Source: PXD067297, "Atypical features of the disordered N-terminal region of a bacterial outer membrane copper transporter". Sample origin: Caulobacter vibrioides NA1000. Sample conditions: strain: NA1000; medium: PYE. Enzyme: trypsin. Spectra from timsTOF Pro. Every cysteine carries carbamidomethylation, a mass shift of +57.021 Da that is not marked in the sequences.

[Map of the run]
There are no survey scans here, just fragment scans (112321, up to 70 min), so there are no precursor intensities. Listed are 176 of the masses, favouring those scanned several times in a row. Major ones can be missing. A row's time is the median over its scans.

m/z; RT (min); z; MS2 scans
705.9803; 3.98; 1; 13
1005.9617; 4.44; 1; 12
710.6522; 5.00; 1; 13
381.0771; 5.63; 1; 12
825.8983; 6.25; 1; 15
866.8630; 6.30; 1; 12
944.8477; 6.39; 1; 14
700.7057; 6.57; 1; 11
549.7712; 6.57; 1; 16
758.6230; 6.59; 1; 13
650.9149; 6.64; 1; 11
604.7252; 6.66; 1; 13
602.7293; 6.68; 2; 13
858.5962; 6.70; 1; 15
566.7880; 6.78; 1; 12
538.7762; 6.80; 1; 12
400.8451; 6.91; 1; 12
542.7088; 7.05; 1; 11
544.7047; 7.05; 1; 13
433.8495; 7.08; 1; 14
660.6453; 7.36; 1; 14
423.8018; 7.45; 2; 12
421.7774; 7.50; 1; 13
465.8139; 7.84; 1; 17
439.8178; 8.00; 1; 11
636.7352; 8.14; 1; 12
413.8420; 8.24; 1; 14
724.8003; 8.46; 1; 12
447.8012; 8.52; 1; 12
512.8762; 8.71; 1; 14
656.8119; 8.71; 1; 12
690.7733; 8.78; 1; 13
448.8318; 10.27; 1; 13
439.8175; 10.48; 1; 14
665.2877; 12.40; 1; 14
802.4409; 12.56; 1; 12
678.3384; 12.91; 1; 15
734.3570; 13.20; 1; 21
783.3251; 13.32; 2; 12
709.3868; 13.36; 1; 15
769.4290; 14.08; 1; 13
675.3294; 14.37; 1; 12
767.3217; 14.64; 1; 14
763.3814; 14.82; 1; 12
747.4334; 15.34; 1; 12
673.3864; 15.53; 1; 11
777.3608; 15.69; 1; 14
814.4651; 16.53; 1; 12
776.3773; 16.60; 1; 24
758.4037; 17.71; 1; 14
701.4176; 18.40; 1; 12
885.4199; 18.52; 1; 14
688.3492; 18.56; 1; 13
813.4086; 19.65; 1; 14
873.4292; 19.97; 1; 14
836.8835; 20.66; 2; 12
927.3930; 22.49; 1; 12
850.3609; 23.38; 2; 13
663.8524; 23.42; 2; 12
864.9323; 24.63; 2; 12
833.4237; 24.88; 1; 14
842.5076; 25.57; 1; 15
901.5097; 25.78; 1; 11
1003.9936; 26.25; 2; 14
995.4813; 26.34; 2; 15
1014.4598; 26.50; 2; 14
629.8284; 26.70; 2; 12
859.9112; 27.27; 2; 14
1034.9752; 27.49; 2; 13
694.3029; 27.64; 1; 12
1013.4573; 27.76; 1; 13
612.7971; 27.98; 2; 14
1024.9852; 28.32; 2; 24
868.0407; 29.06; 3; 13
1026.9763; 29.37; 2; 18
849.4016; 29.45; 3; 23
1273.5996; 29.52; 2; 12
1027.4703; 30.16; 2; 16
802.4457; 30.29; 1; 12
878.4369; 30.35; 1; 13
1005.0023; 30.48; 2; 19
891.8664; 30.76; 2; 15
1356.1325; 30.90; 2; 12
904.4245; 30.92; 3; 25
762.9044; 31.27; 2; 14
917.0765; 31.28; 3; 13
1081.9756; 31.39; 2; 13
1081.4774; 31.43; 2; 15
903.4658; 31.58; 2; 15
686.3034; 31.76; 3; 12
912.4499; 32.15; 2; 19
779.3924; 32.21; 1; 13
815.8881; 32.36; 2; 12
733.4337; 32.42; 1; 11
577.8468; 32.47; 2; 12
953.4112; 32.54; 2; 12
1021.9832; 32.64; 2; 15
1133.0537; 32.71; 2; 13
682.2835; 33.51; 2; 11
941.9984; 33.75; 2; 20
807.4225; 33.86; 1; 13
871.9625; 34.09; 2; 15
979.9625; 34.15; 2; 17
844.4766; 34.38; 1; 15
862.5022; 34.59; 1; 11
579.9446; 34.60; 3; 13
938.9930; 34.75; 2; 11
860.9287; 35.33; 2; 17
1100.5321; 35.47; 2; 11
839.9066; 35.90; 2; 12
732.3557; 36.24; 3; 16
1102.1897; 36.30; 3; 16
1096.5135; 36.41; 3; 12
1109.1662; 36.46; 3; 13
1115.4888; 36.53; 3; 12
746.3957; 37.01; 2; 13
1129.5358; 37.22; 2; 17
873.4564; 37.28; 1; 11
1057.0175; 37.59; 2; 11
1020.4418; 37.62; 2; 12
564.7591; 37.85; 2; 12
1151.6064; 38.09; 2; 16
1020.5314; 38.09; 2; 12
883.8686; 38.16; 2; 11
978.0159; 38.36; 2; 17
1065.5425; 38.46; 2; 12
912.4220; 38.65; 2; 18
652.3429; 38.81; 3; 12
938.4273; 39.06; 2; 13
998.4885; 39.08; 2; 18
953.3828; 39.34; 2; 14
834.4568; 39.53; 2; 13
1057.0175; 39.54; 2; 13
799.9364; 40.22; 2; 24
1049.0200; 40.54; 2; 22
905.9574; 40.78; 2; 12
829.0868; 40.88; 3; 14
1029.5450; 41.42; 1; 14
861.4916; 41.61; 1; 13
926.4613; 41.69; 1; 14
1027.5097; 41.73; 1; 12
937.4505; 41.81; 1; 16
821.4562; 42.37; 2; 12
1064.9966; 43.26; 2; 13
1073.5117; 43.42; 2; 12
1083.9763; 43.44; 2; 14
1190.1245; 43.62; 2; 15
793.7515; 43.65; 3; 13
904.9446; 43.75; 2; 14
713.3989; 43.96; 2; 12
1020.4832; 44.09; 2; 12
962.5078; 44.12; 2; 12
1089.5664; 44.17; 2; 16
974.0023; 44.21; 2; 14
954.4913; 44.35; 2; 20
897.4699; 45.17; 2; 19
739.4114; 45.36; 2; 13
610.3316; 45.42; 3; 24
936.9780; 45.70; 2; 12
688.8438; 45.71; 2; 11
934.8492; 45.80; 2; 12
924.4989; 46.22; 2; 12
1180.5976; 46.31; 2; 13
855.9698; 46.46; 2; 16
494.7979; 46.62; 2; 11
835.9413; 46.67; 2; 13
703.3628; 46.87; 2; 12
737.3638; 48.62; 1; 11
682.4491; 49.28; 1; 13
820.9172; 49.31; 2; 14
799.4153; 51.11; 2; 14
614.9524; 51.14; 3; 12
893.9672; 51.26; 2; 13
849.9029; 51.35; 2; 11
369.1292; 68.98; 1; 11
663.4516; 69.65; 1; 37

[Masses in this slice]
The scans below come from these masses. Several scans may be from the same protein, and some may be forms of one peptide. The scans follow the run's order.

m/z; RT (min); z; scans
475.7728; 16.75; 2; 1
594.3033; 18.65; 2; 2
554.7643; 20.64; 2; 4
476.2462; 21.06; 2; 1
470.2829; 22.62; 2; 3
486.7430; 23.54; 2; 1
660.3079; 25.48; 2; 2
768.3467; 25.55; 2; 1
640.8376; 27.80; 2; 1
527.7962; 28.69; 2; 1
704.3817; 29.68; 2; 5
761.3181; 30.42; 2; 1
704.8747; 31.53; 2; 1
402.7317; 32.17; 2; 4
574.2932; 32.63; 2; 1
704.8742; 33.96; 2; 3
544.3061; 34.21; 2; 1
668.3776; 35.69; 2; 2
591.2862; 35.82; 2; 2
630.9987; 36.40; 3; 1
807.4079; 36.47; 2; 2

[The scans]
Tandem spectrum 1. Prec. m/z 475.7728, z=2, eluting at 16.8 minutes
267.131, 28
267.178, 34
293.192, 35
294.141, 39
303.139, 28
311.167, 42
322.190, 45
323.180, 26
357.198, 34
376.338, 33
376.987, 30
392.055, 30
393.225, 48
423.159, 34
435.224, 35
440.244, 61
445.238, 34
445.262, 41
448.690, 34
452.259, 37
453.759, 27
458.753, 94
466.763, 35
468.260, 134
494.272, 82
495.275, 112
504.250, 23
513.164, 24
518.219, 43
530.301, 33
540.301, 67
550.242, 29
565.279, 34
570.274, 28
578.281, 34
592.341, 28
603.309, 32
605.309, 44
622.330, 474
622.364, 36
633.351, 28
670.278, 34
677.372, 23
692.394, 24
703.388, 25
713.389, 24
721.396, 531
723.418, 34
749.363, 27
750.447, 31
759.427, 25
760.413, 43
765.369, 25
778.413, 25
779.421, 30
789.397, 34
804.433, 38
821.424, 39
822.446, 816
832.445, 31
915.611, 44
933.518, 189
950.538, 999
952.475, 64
Proposed sequence: KTVQTAFR
Conf.: 99%
Could also be: none found
Protein: Outer membrane efflux protein (CCNA_00849, A0A0H3C7Y7)
Peak assignments: p (950.54) | y7 (822.45) | y6 (721.40) | y5 (622.33) | y4 (494.27) | b4-17 (440.24) | y3 (393.23) | y2 (322.19) | y5-17 (605.31) | y7-18 (804.43) | p-18^2 (466.76) | y6-18 (703.39)

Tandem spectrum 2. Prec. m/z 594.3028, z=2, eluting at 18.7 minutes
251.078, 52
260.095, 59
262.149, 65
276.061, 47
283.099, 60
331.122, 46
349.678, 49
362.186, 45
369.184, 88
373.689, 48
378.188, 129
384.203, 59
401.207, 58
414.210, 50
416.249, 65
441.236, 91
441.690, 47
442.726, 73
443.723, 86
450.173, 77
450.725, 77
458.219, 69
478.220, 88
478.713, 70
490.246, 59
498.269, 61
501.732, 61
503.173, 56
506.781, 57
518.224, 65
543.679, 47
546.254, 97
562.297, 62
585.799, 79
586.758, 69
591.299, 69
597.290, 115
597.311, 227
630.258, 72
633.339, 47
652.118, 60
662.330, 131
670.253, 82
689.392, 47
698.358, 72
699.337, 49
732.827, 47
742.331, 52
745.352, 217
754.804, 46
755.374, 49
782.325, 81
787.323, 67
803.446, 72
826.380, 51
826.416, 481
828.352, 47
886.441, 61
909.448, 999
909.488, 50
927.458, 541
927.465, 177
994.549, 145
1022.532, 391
Proposed sequence: TGRNPATGATIE
Conf.: 99%
Could also be: none found
Protein: DNA-binding protein HU (CCNA_02416, A0A0H3CAE3)
Peak assignments: b10-18 (909.45) | b9 (826.42) | b11-18 (1022.53) | b6 (597.31) | b10 (927.47) | y7 (662.33) | b8^2 (378.19) | b8-18^2 (369.18) | p-17^2 (585.80) | b7 (698.36) | y6 (591.30) | y5 (490.25) | b7^2 (349.68) | b8 (755.37) | y3 (362.19)

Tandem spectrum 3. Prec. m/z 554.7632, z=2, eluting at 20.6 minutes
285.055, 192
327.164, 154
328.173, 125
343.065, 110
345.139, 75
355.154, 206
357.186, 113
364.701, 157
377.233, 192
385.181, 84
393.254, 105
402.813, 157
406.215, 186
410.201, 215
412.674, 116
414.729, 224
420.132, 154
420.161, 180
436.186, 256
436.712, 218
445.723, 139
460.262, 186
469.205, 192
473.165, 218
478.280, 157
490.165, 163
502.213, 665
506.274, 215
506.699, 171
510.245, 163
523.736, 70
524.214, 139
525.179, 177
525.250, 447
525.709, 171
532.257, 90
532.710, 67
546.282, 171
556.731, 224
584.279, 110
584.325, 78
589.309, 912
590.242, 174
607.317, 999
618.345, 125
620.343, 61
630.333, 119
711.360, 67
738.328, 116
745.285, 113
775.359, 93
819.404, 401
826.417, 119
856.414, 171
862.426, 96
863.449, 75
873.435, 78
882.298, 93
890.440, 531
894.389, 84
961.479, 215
Proposed sequence: HTGPLTPDAAE
Conf.: 98%
Could also be: none found
Protein: Thiol:disulfide interchange protein tlpA (CCNA_03788, A0A0H3CED5)
Peak assignments: b6 (607.32) | b6-18 (589.31) | y5 (502.21) | b9 (890.44) | b8 (819.40) | b9-18^2 (436.71) | b8^2 (410.20) | b5 (506.27) | b10 (961.48) | a5 (478.28) | b9^2 (445.72)

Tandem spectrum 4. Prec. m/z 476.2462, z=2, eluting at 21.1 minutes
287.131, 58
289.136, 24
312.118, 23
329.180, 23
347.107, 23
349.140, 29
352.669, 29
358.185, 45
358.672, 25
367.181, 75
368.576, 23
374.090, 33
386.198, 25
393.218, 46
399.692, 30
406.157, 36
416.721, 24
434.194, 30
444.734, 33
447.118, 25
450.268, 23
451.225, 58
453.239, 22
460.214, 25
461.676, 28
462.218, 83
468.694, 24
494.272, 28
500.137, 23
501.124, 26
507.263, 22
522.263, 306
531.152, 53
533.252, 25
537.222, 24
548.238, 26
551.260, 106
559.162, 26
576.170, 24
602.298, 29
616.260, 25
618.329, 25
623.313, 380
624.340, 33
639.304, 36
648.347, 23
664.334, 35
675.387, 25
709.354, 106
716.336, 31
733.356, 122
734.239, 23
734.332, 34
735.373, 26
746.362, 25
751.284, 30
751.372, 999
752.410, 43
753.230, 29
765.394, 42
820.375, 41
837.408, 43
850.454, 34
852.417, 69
Proposed sequence: TVQTAFRE
Conf.: 99%
Could also be: none found
Protein: Outer membrane efflux protein (CCNA_00849, A0A0H3C7Y7)
Peak assignments: y6 (751.37) | y5 (623.31) | y4 (522.26) | y6-18 (733.36) | y6-18^2 (367.18) | y3 (451.23) | y2-17 (287.13) | y7 (850.45) | y6-17 (734.33) | y7-18^2 (416.72) | b3 (329.18) | b6 (648.35)

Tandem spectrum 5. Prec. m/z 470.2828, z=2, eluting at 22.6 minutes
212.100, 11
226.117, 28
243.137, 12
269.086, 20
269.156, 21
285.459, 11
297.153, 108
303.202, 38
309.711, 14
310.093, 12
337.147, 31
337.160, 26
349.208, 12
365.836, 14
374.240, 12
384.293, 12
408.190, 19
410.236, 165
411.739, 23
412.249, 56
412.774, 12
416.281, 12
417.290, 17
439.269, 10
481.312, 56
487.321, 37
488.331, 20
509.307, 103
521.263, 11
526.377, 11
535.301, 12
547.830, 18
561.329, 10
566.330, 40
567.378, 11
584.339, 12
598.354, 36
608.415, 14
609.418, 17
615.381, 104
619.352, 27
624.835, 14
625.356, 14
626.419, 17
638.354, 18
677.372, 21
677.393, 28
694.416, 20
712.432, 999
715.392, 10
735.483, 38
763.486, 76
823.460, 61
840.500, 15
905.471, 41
Proposed sequence: VQPQALVGK
Conf.: 99%
Could also be: none found
Protein: Thiol:disulfide interchange protein tlpA (CCNA_03788, A0A0H3CED5)
Peak assignments: y7 (712.43) | internal PQAL (410.24) | internal PQA (297.15) | y6 (615.38) | internal PQALV (509.31) | y8-17 (823.46) | internal PQALVG (566.33) | y3 (303.20) | y5 (487.32) | y6-17 (598.35) | internal QP (226.12) | b6-18 (619.35) | y8 (840.50) | y4 (416.28)

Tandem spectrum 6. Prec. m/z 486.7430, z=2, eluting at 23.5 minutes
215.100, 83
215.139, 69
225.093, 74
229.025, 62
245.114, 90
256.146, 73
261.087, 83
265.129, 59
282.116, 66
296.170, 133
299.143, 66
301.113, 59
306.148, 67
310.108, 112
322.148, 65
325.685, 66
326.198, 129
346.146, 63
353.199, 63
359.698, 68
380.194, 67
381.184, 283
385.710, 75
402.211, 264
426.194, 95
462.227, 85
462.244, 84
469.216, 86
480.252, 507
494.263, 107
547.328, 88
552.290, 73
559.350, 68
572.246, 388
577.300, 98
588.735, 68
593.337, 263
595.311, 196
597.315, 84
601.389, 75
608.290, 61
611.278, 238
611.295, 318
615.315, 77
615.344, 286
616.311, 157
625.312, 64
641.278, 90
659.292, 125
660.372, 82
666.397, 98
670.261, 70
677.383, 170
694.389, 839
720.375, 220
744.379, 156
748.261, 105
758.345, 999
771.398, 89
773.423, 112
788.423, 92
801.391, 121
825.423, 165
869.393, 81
Proposed sequence: TLVSHGVME
Conf.: 99%
Could also be: none found
Protein: MarR-family transcriptional regulator (CCNA_00939, A0A0H3C601)
Peak assignments: y7 (758.35) | b7 (694.39) | y5 (572.25) | internal VSHG (381.18) | b6 (595.31) | b8 (825.42) | y6 (659.29) | b6-18 (577.30) | y6-18 (641.28) | y2-18 (261.09) | b2 (215.14) | internal SHG (282.12)

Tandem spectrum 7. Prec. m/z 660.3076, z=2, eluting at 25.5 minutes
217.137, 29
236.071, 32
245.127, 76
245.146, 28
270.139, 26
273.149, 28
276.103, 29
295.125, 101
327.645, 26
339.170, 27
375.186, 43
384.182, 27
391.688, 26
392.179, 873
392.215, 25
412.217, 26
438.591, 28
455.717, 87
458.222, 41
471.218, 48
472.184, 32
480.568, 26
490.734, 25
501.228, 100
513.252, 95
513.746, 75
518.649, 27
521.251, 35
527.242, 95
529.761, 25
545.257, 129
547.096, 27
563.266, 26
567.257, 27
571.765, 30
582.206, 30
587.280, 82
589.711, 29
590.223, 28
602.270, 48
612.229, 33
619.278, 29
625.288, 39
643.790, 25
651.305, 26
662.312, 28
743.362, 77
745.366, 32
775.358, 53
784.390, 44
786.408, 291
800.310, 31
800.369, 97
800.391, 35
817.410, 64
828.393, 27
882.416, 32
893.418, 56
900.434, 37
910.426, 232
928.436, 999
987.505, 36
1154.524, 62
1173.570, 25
Proposed sequence: TPASTSPTGQPFE
Conf.: 99%
Could also be: none found
Protein: Outer membrane efflux protein (CCNA_00849, A0A0H3C7Y7)
Peak assignments: b10 (928.44) | y3 (392.18) | b10-18 (910.43) | b6 (545.26) | y2 (295.13) | b9 (800.37) | b6-18 (527.24) | b8 (743.36) | internal PF (245.13) | y7 (775.36) | b5 (458.22) | a10 (900.43) | b4-18 (339.17) | p-18^2 (651.31)

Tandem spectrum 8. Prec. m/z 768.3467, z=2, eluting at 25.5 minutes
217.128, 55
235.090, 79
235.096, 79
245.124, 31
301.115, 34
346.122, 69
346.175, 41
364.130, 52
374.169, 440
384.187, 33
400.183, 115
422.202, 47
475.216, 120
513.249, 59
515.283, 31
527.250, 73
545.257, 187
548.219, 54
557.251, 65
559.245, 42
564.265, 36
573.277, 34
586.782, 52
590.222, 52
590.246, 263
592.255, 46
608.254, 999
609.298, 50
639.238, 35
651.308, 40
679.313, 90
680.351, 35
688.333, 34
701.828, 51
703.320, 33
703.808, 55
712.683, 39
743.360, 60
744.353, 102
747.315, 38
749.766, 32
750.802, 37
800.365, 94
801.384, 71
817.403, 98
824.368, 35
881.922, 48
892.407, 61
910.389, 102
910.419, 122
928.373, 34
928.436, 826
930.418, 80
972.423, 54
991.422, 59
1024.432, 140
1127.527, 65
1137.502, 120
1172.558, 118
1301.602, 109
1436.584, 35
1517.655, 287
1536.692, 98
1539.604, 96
Against scan 7, the neutral mass is about 216.08 Da heavier. The peaks in common include scan 7's b6, b8, b9 and b10. Shifted by that mass: that scan's y3 to 608.25 (y5 here), y7 to 991.42 (y9 here).
Proposed sequence: TPASTSPTGQPFETD
Conf.: 90%
Could also be: none found
Protein: Outer membrane efflux protein (CCNA_00849, A0A0H3C7Y7)
Peak assignments: y5 (608.25) | b10 (928.44) | internal PFE (374.17) | y5-18 (590.25) | b6 (545.26) | b10-18 (910.42) | internal PFET (475.22) | b12 (1172.56) | b13 (1301.60) | b9 (800.37) | y2 (235.09) | b6-18 (527.25) | y3-18 (346.12) | b8 (743.36) | y9 (991.42) | y3 (364.13) | internal PTGQ (384.19)

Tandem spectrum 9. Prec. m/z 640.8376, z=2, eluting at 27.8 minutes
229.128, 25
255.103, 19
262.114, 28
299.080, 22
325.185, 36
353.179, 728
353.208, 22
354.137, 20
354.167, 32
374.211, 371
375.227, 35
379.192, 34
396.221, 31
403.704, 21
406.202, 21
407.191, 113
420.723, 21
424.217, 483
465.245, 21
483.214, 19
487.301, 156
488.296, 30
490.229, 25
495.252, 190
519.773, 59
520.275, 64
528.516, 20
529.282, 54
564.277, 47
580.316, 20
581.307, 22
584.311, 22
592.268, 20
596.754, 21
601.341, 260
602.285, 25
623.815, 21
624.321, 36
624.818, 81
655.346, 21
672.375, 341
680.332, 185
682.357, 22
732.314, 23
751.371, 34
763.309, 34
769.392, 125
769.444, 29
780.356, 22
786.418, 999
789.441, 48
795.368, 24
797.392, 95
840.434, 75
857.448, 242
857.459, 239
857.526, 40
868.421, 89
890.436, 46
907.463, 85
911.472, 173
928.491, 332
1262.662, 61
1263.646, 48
Proposed sequence: (pyro)-QLQAANANIGAAR
Conf.: 99%
Could also be: none found
Protein: Outer membrane efflux protein (CCNA_00849, A0A0H3C7Y7)
Peak assignments: y8 (786.42) | b3 (353.18) | b4 (424.22) | y4 (374.21) | y7 (672.38) | y10 (928.49) | y6 (601.34) | y9 (857.46) | b5 (495.25) | b7 (680.33) | y10-17 (911.47) | y5 (487.30) | y8-17 (769.39) | b4-17 (407.19) | b9 (907.46) | y9-17 (840.43) | y11-17^2 (520.28) | b9-17 (890.44) | a3 (325.19) | a4 (396.22) | y2-17 (229.13) | y6-17 (584.31) | y9-17^2 (420.72) | b4-18 (406.20) | y7-17 (655.35) | b6-17 (592.27)

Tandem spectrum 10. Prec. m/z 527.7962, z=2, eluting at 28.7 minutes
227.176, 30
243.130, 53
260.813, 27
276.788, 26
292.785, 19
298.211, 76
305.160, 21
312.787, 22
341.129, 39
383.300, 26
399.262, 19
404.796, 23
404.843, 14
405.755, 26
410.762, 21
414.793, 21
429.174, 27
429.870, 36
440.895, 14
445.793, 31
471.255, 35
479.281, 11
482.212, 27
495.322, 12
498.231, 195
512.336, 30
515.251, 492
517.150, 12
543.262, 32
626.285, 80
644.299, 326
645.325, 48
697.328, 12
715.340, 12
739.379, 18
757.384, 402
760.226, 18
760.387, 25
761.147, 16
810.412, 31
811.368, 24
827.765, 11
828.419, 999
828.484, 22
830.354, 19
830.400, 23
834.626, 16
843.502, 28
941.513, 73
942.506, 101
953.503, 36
Proposed sequence: LLALEPNER
Conf.: 99%
Could also be: none found
Protein: ATP-dependent transporter SufC (sufC, A0A0H3C8K7)
Peak assignments: y7 (828.42) | y4 (515.25) | y6 (757.38) | y5 (644.30) | y4-17 (498.23) | y5-18 (626.29) | b3 (298.21) | y8 (941.51) | y8^2 (471.26) | y7-18 (810.41) | b2 (227.18) | y6-18 (739.38)

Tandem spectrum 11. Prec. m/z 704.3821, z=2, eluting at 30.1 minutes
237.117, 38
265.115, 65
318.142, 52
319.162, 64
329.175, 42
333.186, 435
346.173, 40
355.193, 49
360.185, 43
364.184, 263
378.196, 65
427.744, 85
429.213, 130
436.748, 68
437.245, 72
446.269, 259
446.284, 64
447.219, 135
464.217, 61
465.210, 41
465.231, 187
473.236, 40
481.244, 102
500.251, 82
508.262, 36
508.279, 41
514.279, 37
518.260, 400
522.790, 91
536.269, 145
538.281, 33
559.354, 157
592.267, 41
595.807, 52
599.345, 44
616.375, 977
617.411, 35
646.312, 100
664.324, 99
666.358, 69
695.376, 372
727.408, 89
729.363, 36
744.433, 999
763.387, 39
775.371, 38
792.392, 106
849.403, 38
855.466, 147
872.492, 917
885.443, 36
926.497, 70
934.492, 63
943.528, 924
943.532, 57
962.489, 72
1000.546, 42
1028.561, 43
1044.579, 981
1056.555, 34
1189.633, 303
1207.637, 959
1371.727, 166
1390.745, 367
Proposed sequence: SLYTAQQGLISAR
Conf.: 99%
Could also be: none found
Protein: Outer membrane efflux protein (CCNA_00849, A0A0H3C7Y7)
Peak assignments: y7 (744.43) | y10 (1044.58) | y6 (616.38) | y11 (1207.64) | y8 (872.49) | y3 (333.19) | b5-18 (518.26) | p-18^2 (695.38) | y11-18 (1189.63) | b3 (364.18) | y4 (446.27) | b4 (465.23) | y5 (559.35) | y8-17 (855.47) | b5 (536.27) | b4-18 (447.22) | b7 (792.39) | b6-18 (646.31) | b6 (664.32) | y10^2 (522.79) | y7-17 (727.41) | y8-18^2 (427.74) | b9 (962.49) | y9-17 (926.50) | y8^2 (436.75) | internal YT (265.12) | a9 (934.49) | y9 (943.53) | y11-17^2 (595.81) | y6-17 (599.35) | b3-18 (346.17) | b8 (849.40) | y10-17^2 (514.28)

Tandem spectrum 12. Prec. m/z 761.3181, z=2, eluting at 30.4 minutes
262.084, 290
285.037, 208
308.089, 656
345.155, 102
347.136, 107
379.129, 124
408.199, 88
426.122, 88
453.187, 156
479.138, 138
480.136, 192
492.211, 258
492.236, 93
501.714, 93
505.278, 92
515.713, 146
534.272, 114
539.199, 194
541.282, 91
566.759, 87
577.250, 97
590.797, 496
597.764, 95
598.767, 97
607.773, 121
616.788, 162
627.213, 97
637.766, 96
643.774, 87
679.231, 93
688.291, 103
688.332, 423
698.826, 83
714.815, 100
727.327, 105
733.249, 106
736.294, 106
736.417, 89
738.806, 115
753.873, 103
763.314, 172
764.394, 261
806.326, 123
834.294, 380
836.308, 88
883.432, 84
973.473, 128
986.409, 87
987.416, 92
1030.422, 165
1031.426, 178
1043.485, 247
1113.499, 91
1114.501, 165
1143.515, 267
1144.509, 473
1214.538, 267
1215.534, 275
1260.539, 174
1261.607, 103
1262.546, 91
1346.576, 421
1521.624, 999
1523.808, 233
Proposed sequence: TCGCAFHPVLACE
Conf.: 99%
Could also be: none found
Protein: MarR-family transcriptional regulator (CCNA_00939, A0A0H3C601)
Peak assignments: p (1521.62) | y2 (308.09) | y6 (688.33) | b7 (834.29) | b2 (262.08) | b11+i (1215.53) | b10 (1143.52) | b11 (1214.54) | y4 (492.21) | y9 (1043.49) | b9+i (1031.43) | y11 (1260.54) | b9 (1030.42) | b9^2 (515.71) | b4 (479.14) | y3 (379.13) | b11^2 (607.77) | internal LAC (345.16) | b11-18^2 (598.77) | b6-18 (679.23) | internal PVLAC (541.28)

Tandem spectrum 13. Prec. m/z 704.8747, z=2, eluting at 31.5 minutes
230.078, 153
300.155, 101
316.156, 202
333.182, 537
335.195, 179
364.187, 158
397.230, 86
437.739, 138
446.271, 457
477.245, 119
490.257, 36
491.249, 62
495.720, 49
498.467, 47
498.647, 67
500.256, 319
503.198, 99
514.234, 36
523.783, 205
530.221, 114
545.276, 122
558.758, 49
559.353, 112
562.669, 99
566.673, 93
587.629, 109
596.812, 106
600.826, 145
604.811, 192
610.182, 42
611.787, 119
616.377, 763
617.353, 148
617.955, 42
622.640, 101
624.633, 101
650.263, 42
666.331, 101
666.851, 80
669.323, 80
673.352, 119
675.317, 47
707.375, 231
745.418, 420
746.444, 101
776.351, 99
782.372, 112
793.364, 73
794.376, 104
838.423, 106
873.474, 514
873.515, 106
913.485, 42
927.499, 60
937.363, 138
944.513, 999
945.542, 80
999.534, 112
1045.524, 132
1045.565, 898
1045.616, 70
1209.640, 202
Against scan 11, this peptide measures about 0.99 Da heavier. Recurring here: that scan's b3, y3, y4, y5 and y6. Shifted by that mass: that scan's b7 to 793.36, y7 to 745.42, y8 to 873.47, y9 to 944.51, y10 to 1045.57.
Proposed sequence: SLYTAQQ(deam)GLISAR
Conf.: 99%
Could also be: none found
Protein: Outer membrane efflux protein (CCNA_00849, A0A0H3C7Y7)
Peak assignments: y9 (944.51) | y10 (1045.57) | y6 (616.38) | y3 (333.18) | y8 (873.47) | y4 (446.27) | y7 (745.42) | y3-17 (316.16) | y11^2 (604.81) | b3 (364.19) | y5 (559.35) | internal Q(deam)GL (300.16) | b7-17 (776.35) | b7 (793.36) | y9-17 (927.50)

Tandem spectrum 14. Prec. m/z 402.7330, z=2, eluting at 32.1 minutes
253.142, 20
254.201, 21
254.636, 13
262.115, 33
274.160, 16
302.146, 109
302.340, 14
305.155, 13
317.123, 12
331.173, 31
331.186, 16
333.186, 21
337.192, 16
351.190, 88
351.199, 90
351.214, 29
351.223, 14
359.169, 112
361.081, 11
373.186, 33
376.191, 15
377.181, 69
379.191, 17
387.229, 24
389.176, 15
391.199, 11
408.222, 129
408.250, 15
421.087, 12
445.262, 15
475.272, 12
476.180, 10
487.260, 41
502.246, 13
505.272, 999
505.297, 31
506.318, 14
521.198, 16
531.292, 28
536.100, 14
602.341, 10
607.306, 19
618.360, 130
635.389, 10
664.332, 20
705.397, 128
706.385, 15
Proposed sequence: VSIPGFGK
Conf.: 99%
Could also be: none found
Protein: DNA-binding protein HU (CCNA_02416, A0A0H3CAE3)
Peak assignments: y5 (505.27) | y6 (618.36) | y4 (408.22) | y7 (705.40) | internal PGFG (359.17) | y3 (351.20) | y5^2 (253.14) | y4-17 (391.20)

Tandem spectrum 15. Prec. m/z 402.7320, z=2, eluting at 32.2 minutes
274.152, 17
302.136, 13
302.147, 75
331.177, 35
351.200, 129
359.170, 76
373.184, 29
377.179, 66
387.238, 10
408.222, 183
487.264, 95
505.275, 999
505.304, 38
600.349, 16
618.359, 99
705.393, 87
Same precursor as scan 14 and at about the same time. Shared peaks include scan 14's y3, y4, y5, y6 and y7.
Proposed sequence: VSIPGFGK
Conf.: 99%
Could also be: none found
Protein: DNA-binding protein HU (CCNA_02416, A0A0H3CAE3)
Peak assignments: y5 (505.28) | y4 (408.22) | y3 (351.20) | y6 (618.36) | y7 (705.39) | internal PGFG (359.17) | internal PGF (302.15)

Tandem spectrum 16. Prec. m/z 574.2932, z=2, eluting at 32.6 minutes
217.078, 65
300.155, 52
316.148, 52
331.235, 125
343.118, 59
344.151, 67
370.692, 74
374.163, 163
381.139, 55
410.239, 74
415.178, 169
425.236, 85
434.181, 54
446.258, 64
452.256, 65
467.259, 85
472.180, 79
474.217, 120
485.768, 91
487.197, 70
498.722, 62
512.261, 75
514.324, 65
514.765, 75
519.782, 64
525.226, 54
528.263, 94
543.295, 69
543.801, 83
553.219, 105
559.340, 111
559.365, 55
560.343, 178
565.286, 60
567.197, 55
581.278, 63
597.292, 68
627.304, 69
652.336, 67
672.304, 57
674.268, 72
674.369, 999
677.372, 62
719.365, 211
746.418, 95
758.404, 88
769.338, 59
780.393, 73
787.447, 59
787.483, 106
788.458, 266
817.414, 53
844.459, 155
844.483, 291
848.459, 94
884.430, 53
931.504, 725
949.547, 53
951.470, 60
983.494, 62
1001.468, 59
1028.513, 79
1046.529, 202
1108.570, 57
Proposed sequence: TDSGLDIDALK
Conf.: 99%
Could also be: none found
Protein: ATP-dependent transporter SufC (sufC, A0A0H3C8K7)
Peak assignments: y6 (674.37) | y9 (931.50) | y8 (844.48) | y10 (1046.53) | internal DIDA (415.18) | y3 (331.24) | b5 (474.22) | y5 (559.34) | y10-18 (1028.51) | y10-18^2 (514.77) | b2 (217.08) | y4 (446.26) | p-18^2 (565.29) | b4-18 (343.12) | y7 (787.45) | b10 (1001.47) | internal IDA (300.16)

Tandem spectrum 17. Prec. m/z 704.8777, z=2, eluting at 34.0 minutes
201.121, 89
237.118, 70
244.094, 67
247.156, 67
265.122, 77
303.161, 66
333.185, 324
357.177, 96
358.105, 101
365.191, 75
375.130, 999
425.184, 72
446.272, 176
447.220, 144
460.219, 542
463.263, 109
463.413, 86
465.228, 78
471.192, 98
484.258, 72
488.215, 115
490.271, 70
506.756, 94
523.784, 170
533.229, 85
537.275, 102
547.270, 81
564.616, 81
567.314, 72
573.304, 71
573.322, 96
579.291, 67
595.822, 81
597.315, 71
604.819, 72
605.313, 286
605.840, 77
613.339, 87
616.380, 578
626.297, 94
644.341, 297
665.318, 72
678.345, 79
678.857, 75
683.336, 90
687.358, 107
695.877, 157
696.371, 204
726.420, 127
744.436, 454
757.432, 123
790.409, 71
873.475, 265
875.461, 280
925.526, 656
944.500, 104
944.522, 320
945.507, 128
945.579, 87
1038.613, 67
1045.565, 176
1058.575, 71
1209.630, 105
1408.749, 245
Same precursor as scan 13, but 2 min later. A modification may sit on another residue here, which would move the fragments between the two sites. The peaks in common include scan 13's y3, y4, y6, y8, y9, y10 and y11^2.
Proposed sequence: SLYTAQ(deam)QGLISAR
Conf.: 99%
Could also be: none found
Protein: Outer membrane efflux protein (CCNA_00849, A0A0H3C7Y7)
Peak assignments: y6 (616.38) | y7 (744.44) | y3 (333.19) | y9 (944.52) | y8 (873.48) | p (1408.75) | p-17^2 (696.37) | y4 (446.27) | y10 (1045.57) | p-18^2 (695.88) | b4-18 (447.22) | y7-18 (726.42) | b2 (201.12) | y11-18^2 (595.82) | b4 (465.23) | y11^2 (604.82) | b6 (665.32)

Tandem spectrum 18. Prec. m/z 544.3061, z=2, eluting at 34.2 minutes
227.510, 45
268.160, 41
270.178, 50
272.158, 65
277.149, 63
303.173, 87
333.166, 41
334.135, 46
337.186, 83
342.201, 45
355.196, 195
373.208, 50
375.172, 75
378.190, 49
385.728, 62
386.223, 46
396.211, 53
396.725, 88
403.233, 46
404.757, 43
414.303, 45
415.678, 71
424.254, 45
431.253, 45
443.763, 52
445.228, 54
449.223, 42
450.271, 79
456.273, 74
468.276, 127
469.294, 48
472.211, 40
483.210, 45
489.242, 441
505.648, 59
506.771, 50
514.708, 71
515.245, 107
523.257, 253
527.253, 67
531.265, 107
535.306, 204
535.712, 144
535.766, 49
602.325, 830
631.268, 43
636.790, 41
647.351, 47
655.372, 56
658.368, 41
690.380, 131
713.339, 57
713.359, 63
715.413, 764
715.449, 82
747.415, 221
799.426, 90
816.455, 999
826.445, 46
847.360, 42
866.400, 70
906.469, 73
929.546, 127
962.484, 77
Proposed sequence: SALTLLDAQR
Conf.: 99%
Could also be: none found
Protein: Outer membrane efflux protein (CCNA_00849, A0A0H3C7Y7)
Peak assignments: y7 (816.46) | y5 (602.33) | y6 (715.41) | y4 (489.24) | p-18^2 (535.31) | b4-18 (355.20) | b5-18 (468.28) | y8 (929.55) | y7-17 (799.43) | y2 (303.17) | y8-18^2 (456.27) | b3 (272.16) | b4 (373.21) | internal LLD (342.20) | y4-17 (472.21)

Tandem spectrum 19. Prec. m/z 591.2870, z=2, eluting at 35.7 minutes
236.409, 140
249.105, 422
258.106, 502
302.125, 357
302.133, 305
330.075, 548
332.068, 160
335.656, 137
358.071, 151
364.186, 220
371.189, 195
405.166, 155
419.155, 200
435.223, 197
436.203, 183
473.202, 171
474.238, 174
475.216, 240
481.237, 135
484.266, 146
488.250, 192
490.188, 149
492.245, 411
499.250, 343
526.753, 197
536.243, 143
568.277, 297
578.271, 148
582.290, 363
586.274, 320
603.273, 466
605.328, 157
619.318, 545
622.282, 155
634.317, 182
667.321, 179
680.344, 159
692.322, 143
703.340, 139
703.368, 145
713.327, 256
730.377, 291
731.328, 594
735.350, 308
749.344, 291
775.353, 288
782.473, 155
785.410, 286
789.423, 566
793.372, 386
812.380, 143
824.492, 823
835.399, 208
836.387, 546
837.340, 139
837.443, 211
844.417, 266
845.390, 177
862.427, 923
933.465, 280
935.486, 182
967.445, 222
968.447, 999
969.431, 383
Proposed sequence: DAALQSYLATE
Conf.: 99%
Could also be: none found
Protein: Outer membrane efflux protein (CCNA_00849, A0A0H3C7Y7)
Peak assignments: b8 (862.43) | b7-18 (731.33) | b3 (258.11) | y2 (249.11) | internal LQSY (492.25) | y7-18 (793.37) | p-18^2 (582.29) | b5 (499.25) | b6 (586.27) | y3-18 (302.13) | b6-18 (568.28) | b7 (749.34) | b9 (933.47) | b8-18 (844.42) | internal SYL (364.19) | internal SYLA (435.22) | b4 (371.19) | b8-17 (845.39) | y5-18 (578.27) | b5-18 (481.24)

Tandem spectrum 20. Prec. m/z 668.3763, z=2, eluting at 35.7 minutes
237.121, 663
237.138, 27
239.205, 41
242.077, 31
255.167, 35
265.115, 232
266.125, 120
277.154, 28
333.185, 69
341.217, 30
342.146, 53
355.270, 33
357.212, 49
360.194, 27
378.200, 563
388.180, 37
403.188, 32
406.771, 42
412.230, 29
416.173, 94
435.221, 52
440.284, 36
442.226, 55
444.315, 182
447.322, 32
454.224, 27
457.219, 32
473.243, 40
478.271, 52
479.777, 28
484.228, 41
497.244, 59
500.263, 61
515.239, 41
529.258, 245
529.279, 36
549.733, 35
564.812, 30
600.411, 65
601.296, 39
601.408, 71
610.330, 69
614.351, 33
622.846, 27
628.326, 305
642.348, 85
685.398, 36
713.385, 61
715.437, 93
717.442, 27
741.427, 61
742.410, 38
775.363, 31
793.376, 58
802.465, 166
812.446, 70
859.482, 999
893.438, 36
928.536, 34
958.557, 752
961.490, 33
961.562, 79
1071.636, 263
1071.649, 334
Proposed sequence: TYLVGSDGVIIAK
Conf.: 99%
Could also be: none found
Protein: Thiol:disulfide interchange protein tlpA (CCNA_03788, A0A0H3CED5)
Peak assignments: y9 (859.48) | y10 (958.56) | a2 (237.12) | b3 (378.20) | y11 (1071.64) | b2 (265.12) | y4 (444.32) | y8 (802.47) | y7 (715.44) | y6 (600.41) | b8 (793.38) | internal LVGS (357.21) | b8-18 (775.36) | y10^2 (479.78) | internal YL (277.15) | b3-18 (360.19)

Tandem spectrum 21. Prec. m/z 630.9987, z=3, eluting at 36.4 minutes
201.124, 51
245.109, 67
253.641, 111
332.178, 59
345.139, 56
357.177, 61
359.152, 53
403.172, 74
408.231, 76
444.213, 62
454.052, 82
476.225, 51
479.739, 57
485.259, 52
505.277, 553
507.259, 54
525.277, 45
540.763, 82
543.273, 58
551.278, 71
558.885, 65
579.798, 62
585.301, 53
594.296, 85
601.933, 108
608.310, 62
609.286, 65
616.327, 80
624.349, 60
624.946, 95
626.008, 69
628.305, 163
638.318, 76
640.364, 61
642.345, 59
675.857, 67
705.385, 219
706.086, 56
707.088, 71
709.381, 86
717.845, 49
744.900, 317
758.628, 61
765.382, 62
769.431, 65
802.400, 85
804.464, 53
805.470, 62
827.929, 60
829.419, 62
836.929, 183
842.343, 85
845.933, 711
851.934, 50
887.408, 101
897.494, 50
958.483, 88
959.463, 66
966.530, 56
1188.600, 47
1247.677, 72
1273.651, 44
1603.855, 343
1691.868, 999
Relative to scan 14, this peptide measures about 1086.52 Da heavier. The peaks in common include that scan's y4, y5 and y7.
Proposed sequence: SISDAAVKGEEVSIPGFGK
Conf.: 99%
Could also be: none found
Protein: DNA-binding protein HU (CCNA_02416, A0A0H3CAE3)
Peak assignments: y17^2 (845.93) | y5 (505.28) | y16 (1603.86) | y15^2 (744.90) | y7 (705.39) | y17-18^2 (836.93) | b13-18^2 (628.31) | b10 (958.48) | y14^2 (709.38) | y4 (408.23) | y12 (1247.68) | y11-18^2 (551.28) | internal DAAV (357.18) | b10^2 (479.74) | internal SDAA (345.14) | y8 (804.46) | b2 (201.12) | b13 (1273.65)

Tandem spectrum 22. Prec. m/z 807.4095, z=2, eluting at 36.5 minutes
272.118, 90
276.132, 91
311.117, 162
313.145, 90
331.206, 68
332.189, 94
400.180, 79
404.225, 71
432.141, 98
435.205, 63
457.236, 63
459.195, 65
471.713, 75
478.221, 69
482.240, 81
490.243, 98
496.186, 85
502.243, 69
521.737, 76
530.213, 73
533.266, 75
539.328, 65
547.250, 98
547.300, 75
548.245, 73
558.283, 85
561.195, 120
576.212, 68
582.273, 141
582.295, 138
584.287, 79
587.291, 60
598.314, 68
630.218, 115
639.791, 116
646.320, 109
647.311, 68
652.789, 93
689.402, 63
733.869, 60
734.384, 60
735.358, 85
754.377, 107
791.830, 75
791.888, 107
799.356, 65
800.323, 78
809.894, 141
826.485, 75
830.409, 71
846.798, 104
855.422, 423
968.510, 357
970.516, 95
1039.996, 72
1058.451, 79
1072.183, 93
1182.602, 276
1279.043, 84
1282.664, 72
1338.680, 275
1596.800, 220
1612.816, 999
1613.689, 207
Proposed sequence: FQGVDVLTTASYANK
Conf.: 99%
Could also be: none found
Protein: DUF1800 domain-containing protein (CCNA_02497, A0A0H3CAT6)
Peak assignments: y8 (855.42) | y9 (968.51) | y11 (1182.60) | y13 (1338.68) | y5 (582.30) | b6 (646.32) | y7 (754.38) | b5 (547.25) | y3 (332.19) | b2 (276.13) | y4-17 (478.22) | y14^2 (733.87)

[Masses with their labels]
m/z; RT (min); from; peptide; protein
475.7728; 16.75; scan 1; KTVQTAFR; Outer membrane efflux protein (A0A0H3C7Y7)
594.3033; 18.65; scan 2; TGRNPATGATIE; DNA-binding protein HU (A0A0H3CAE3)
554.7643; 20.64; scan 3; HTGPLTPDAAE; Thiol:disulfide interchange protein tlpA (A0A0H3CED5)
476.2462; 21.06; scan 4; TVQTAFRE; Outer membrane efflux protein (A0A0H3C7Y7)
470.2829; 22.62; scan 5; VQPQALVGK; Thiol:disulfide interchange protein tlpA (A0A0H3CED5)
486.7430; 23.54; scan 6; TLVSHGVME; MarR-family transcriptional regulator (A0A0H3C601)
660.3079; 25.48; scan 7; TPASTSPTGQPFE; Outer membrane efflux protein (A0A0H3C7Y7)
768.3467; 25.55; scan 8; TPASTSPTGQPFETD; Outer membrane efflux protein (A0A0H3C7Y7)
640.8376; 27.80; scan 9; (pyro)-QLQAANANIGAAR; Outer membrane efflux protein (A0A0H3C7Y7)
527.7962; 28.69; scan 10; LLALEPNER; sufC
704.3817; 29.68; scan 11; SLYTAQQGLISAR; Outer membrane efflux protein (A0A0H3C7Y7)
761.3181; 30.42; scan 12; TCGCAFHPVLACE; MarR-family transcriptional regulator (A0A0H3C601)
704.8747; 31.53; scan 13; SLYTAQQ(deam)GLISAR; Outer membrane efflux protein (A0A0H3C7Y7)
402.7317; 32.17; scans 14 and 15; VSIPGFGK; DNA-binding protein HU (A0A0H3CAE3)
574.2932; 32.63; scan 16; TDSGLDIDALK; sufC
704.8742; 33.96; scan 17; SLYTAQ(deam)QGLISAR; Outer membrane efflux protein (A0A0H3C7Y7)
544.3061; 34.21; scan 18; SALTLLDAQR; Outer membrane efflux protein (A0A0H3C7Y7)
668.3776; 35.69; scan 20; TYLVGSDGVIIAK; Thiol:disulfide interchange protein tlpA (A0A0H3CED5)
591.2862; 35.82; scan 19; DAALQSYLATE; Outer membrane efflux protein (A0A0H3C7Y7)
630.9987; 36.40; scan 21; SISDAAVKGEEVSIPGFGK; DNA-binding protein HU (A0A0H3CAE3)
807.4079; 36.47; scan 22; FQGVDVLTTASYANK; DUF1800 domain-containing protein (A0A0H3CAT6)

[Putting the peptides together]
- Scans 1, 4, 7, 8, 9, 11, 13, 17, 18 and 19: 8 peptides of Outer membrane efflux protein (CCNA_00849, A0A0H3C7Y7). These scans cover residues 112-126, 150-160, 295-307, 374-382 and 424-446 of its 467 residues.
- Scans 2, 14, 15 and 21: 3 peptides of DNA-binding protein HU (CCNA_02416, A0A0H3CAE3). These scans cover residues 32-50 and 60-71 of its 92 residues.
- Scans 3, 5 and 20: 3 peptides of Thiol:disulfide interchange protein tlpA (CCNA_03788, A0A0H3CED5). These scans cover residues 31-39 and 140-163 of its 170 residues.
- Scans 6 and 12: 2 peptides of MarR-family transcriptional regulator (CCNA_00939, A0A0H3C601). These scans cover residues 60-68 and 119-131 of its 167 residues.
- Scans 10 and 16: 2 peptides of ATP-dependent transporter SufC (sufC, A0A0H3C8K7). These scans cover residues 67-75 and 172-182 of its 249 residues.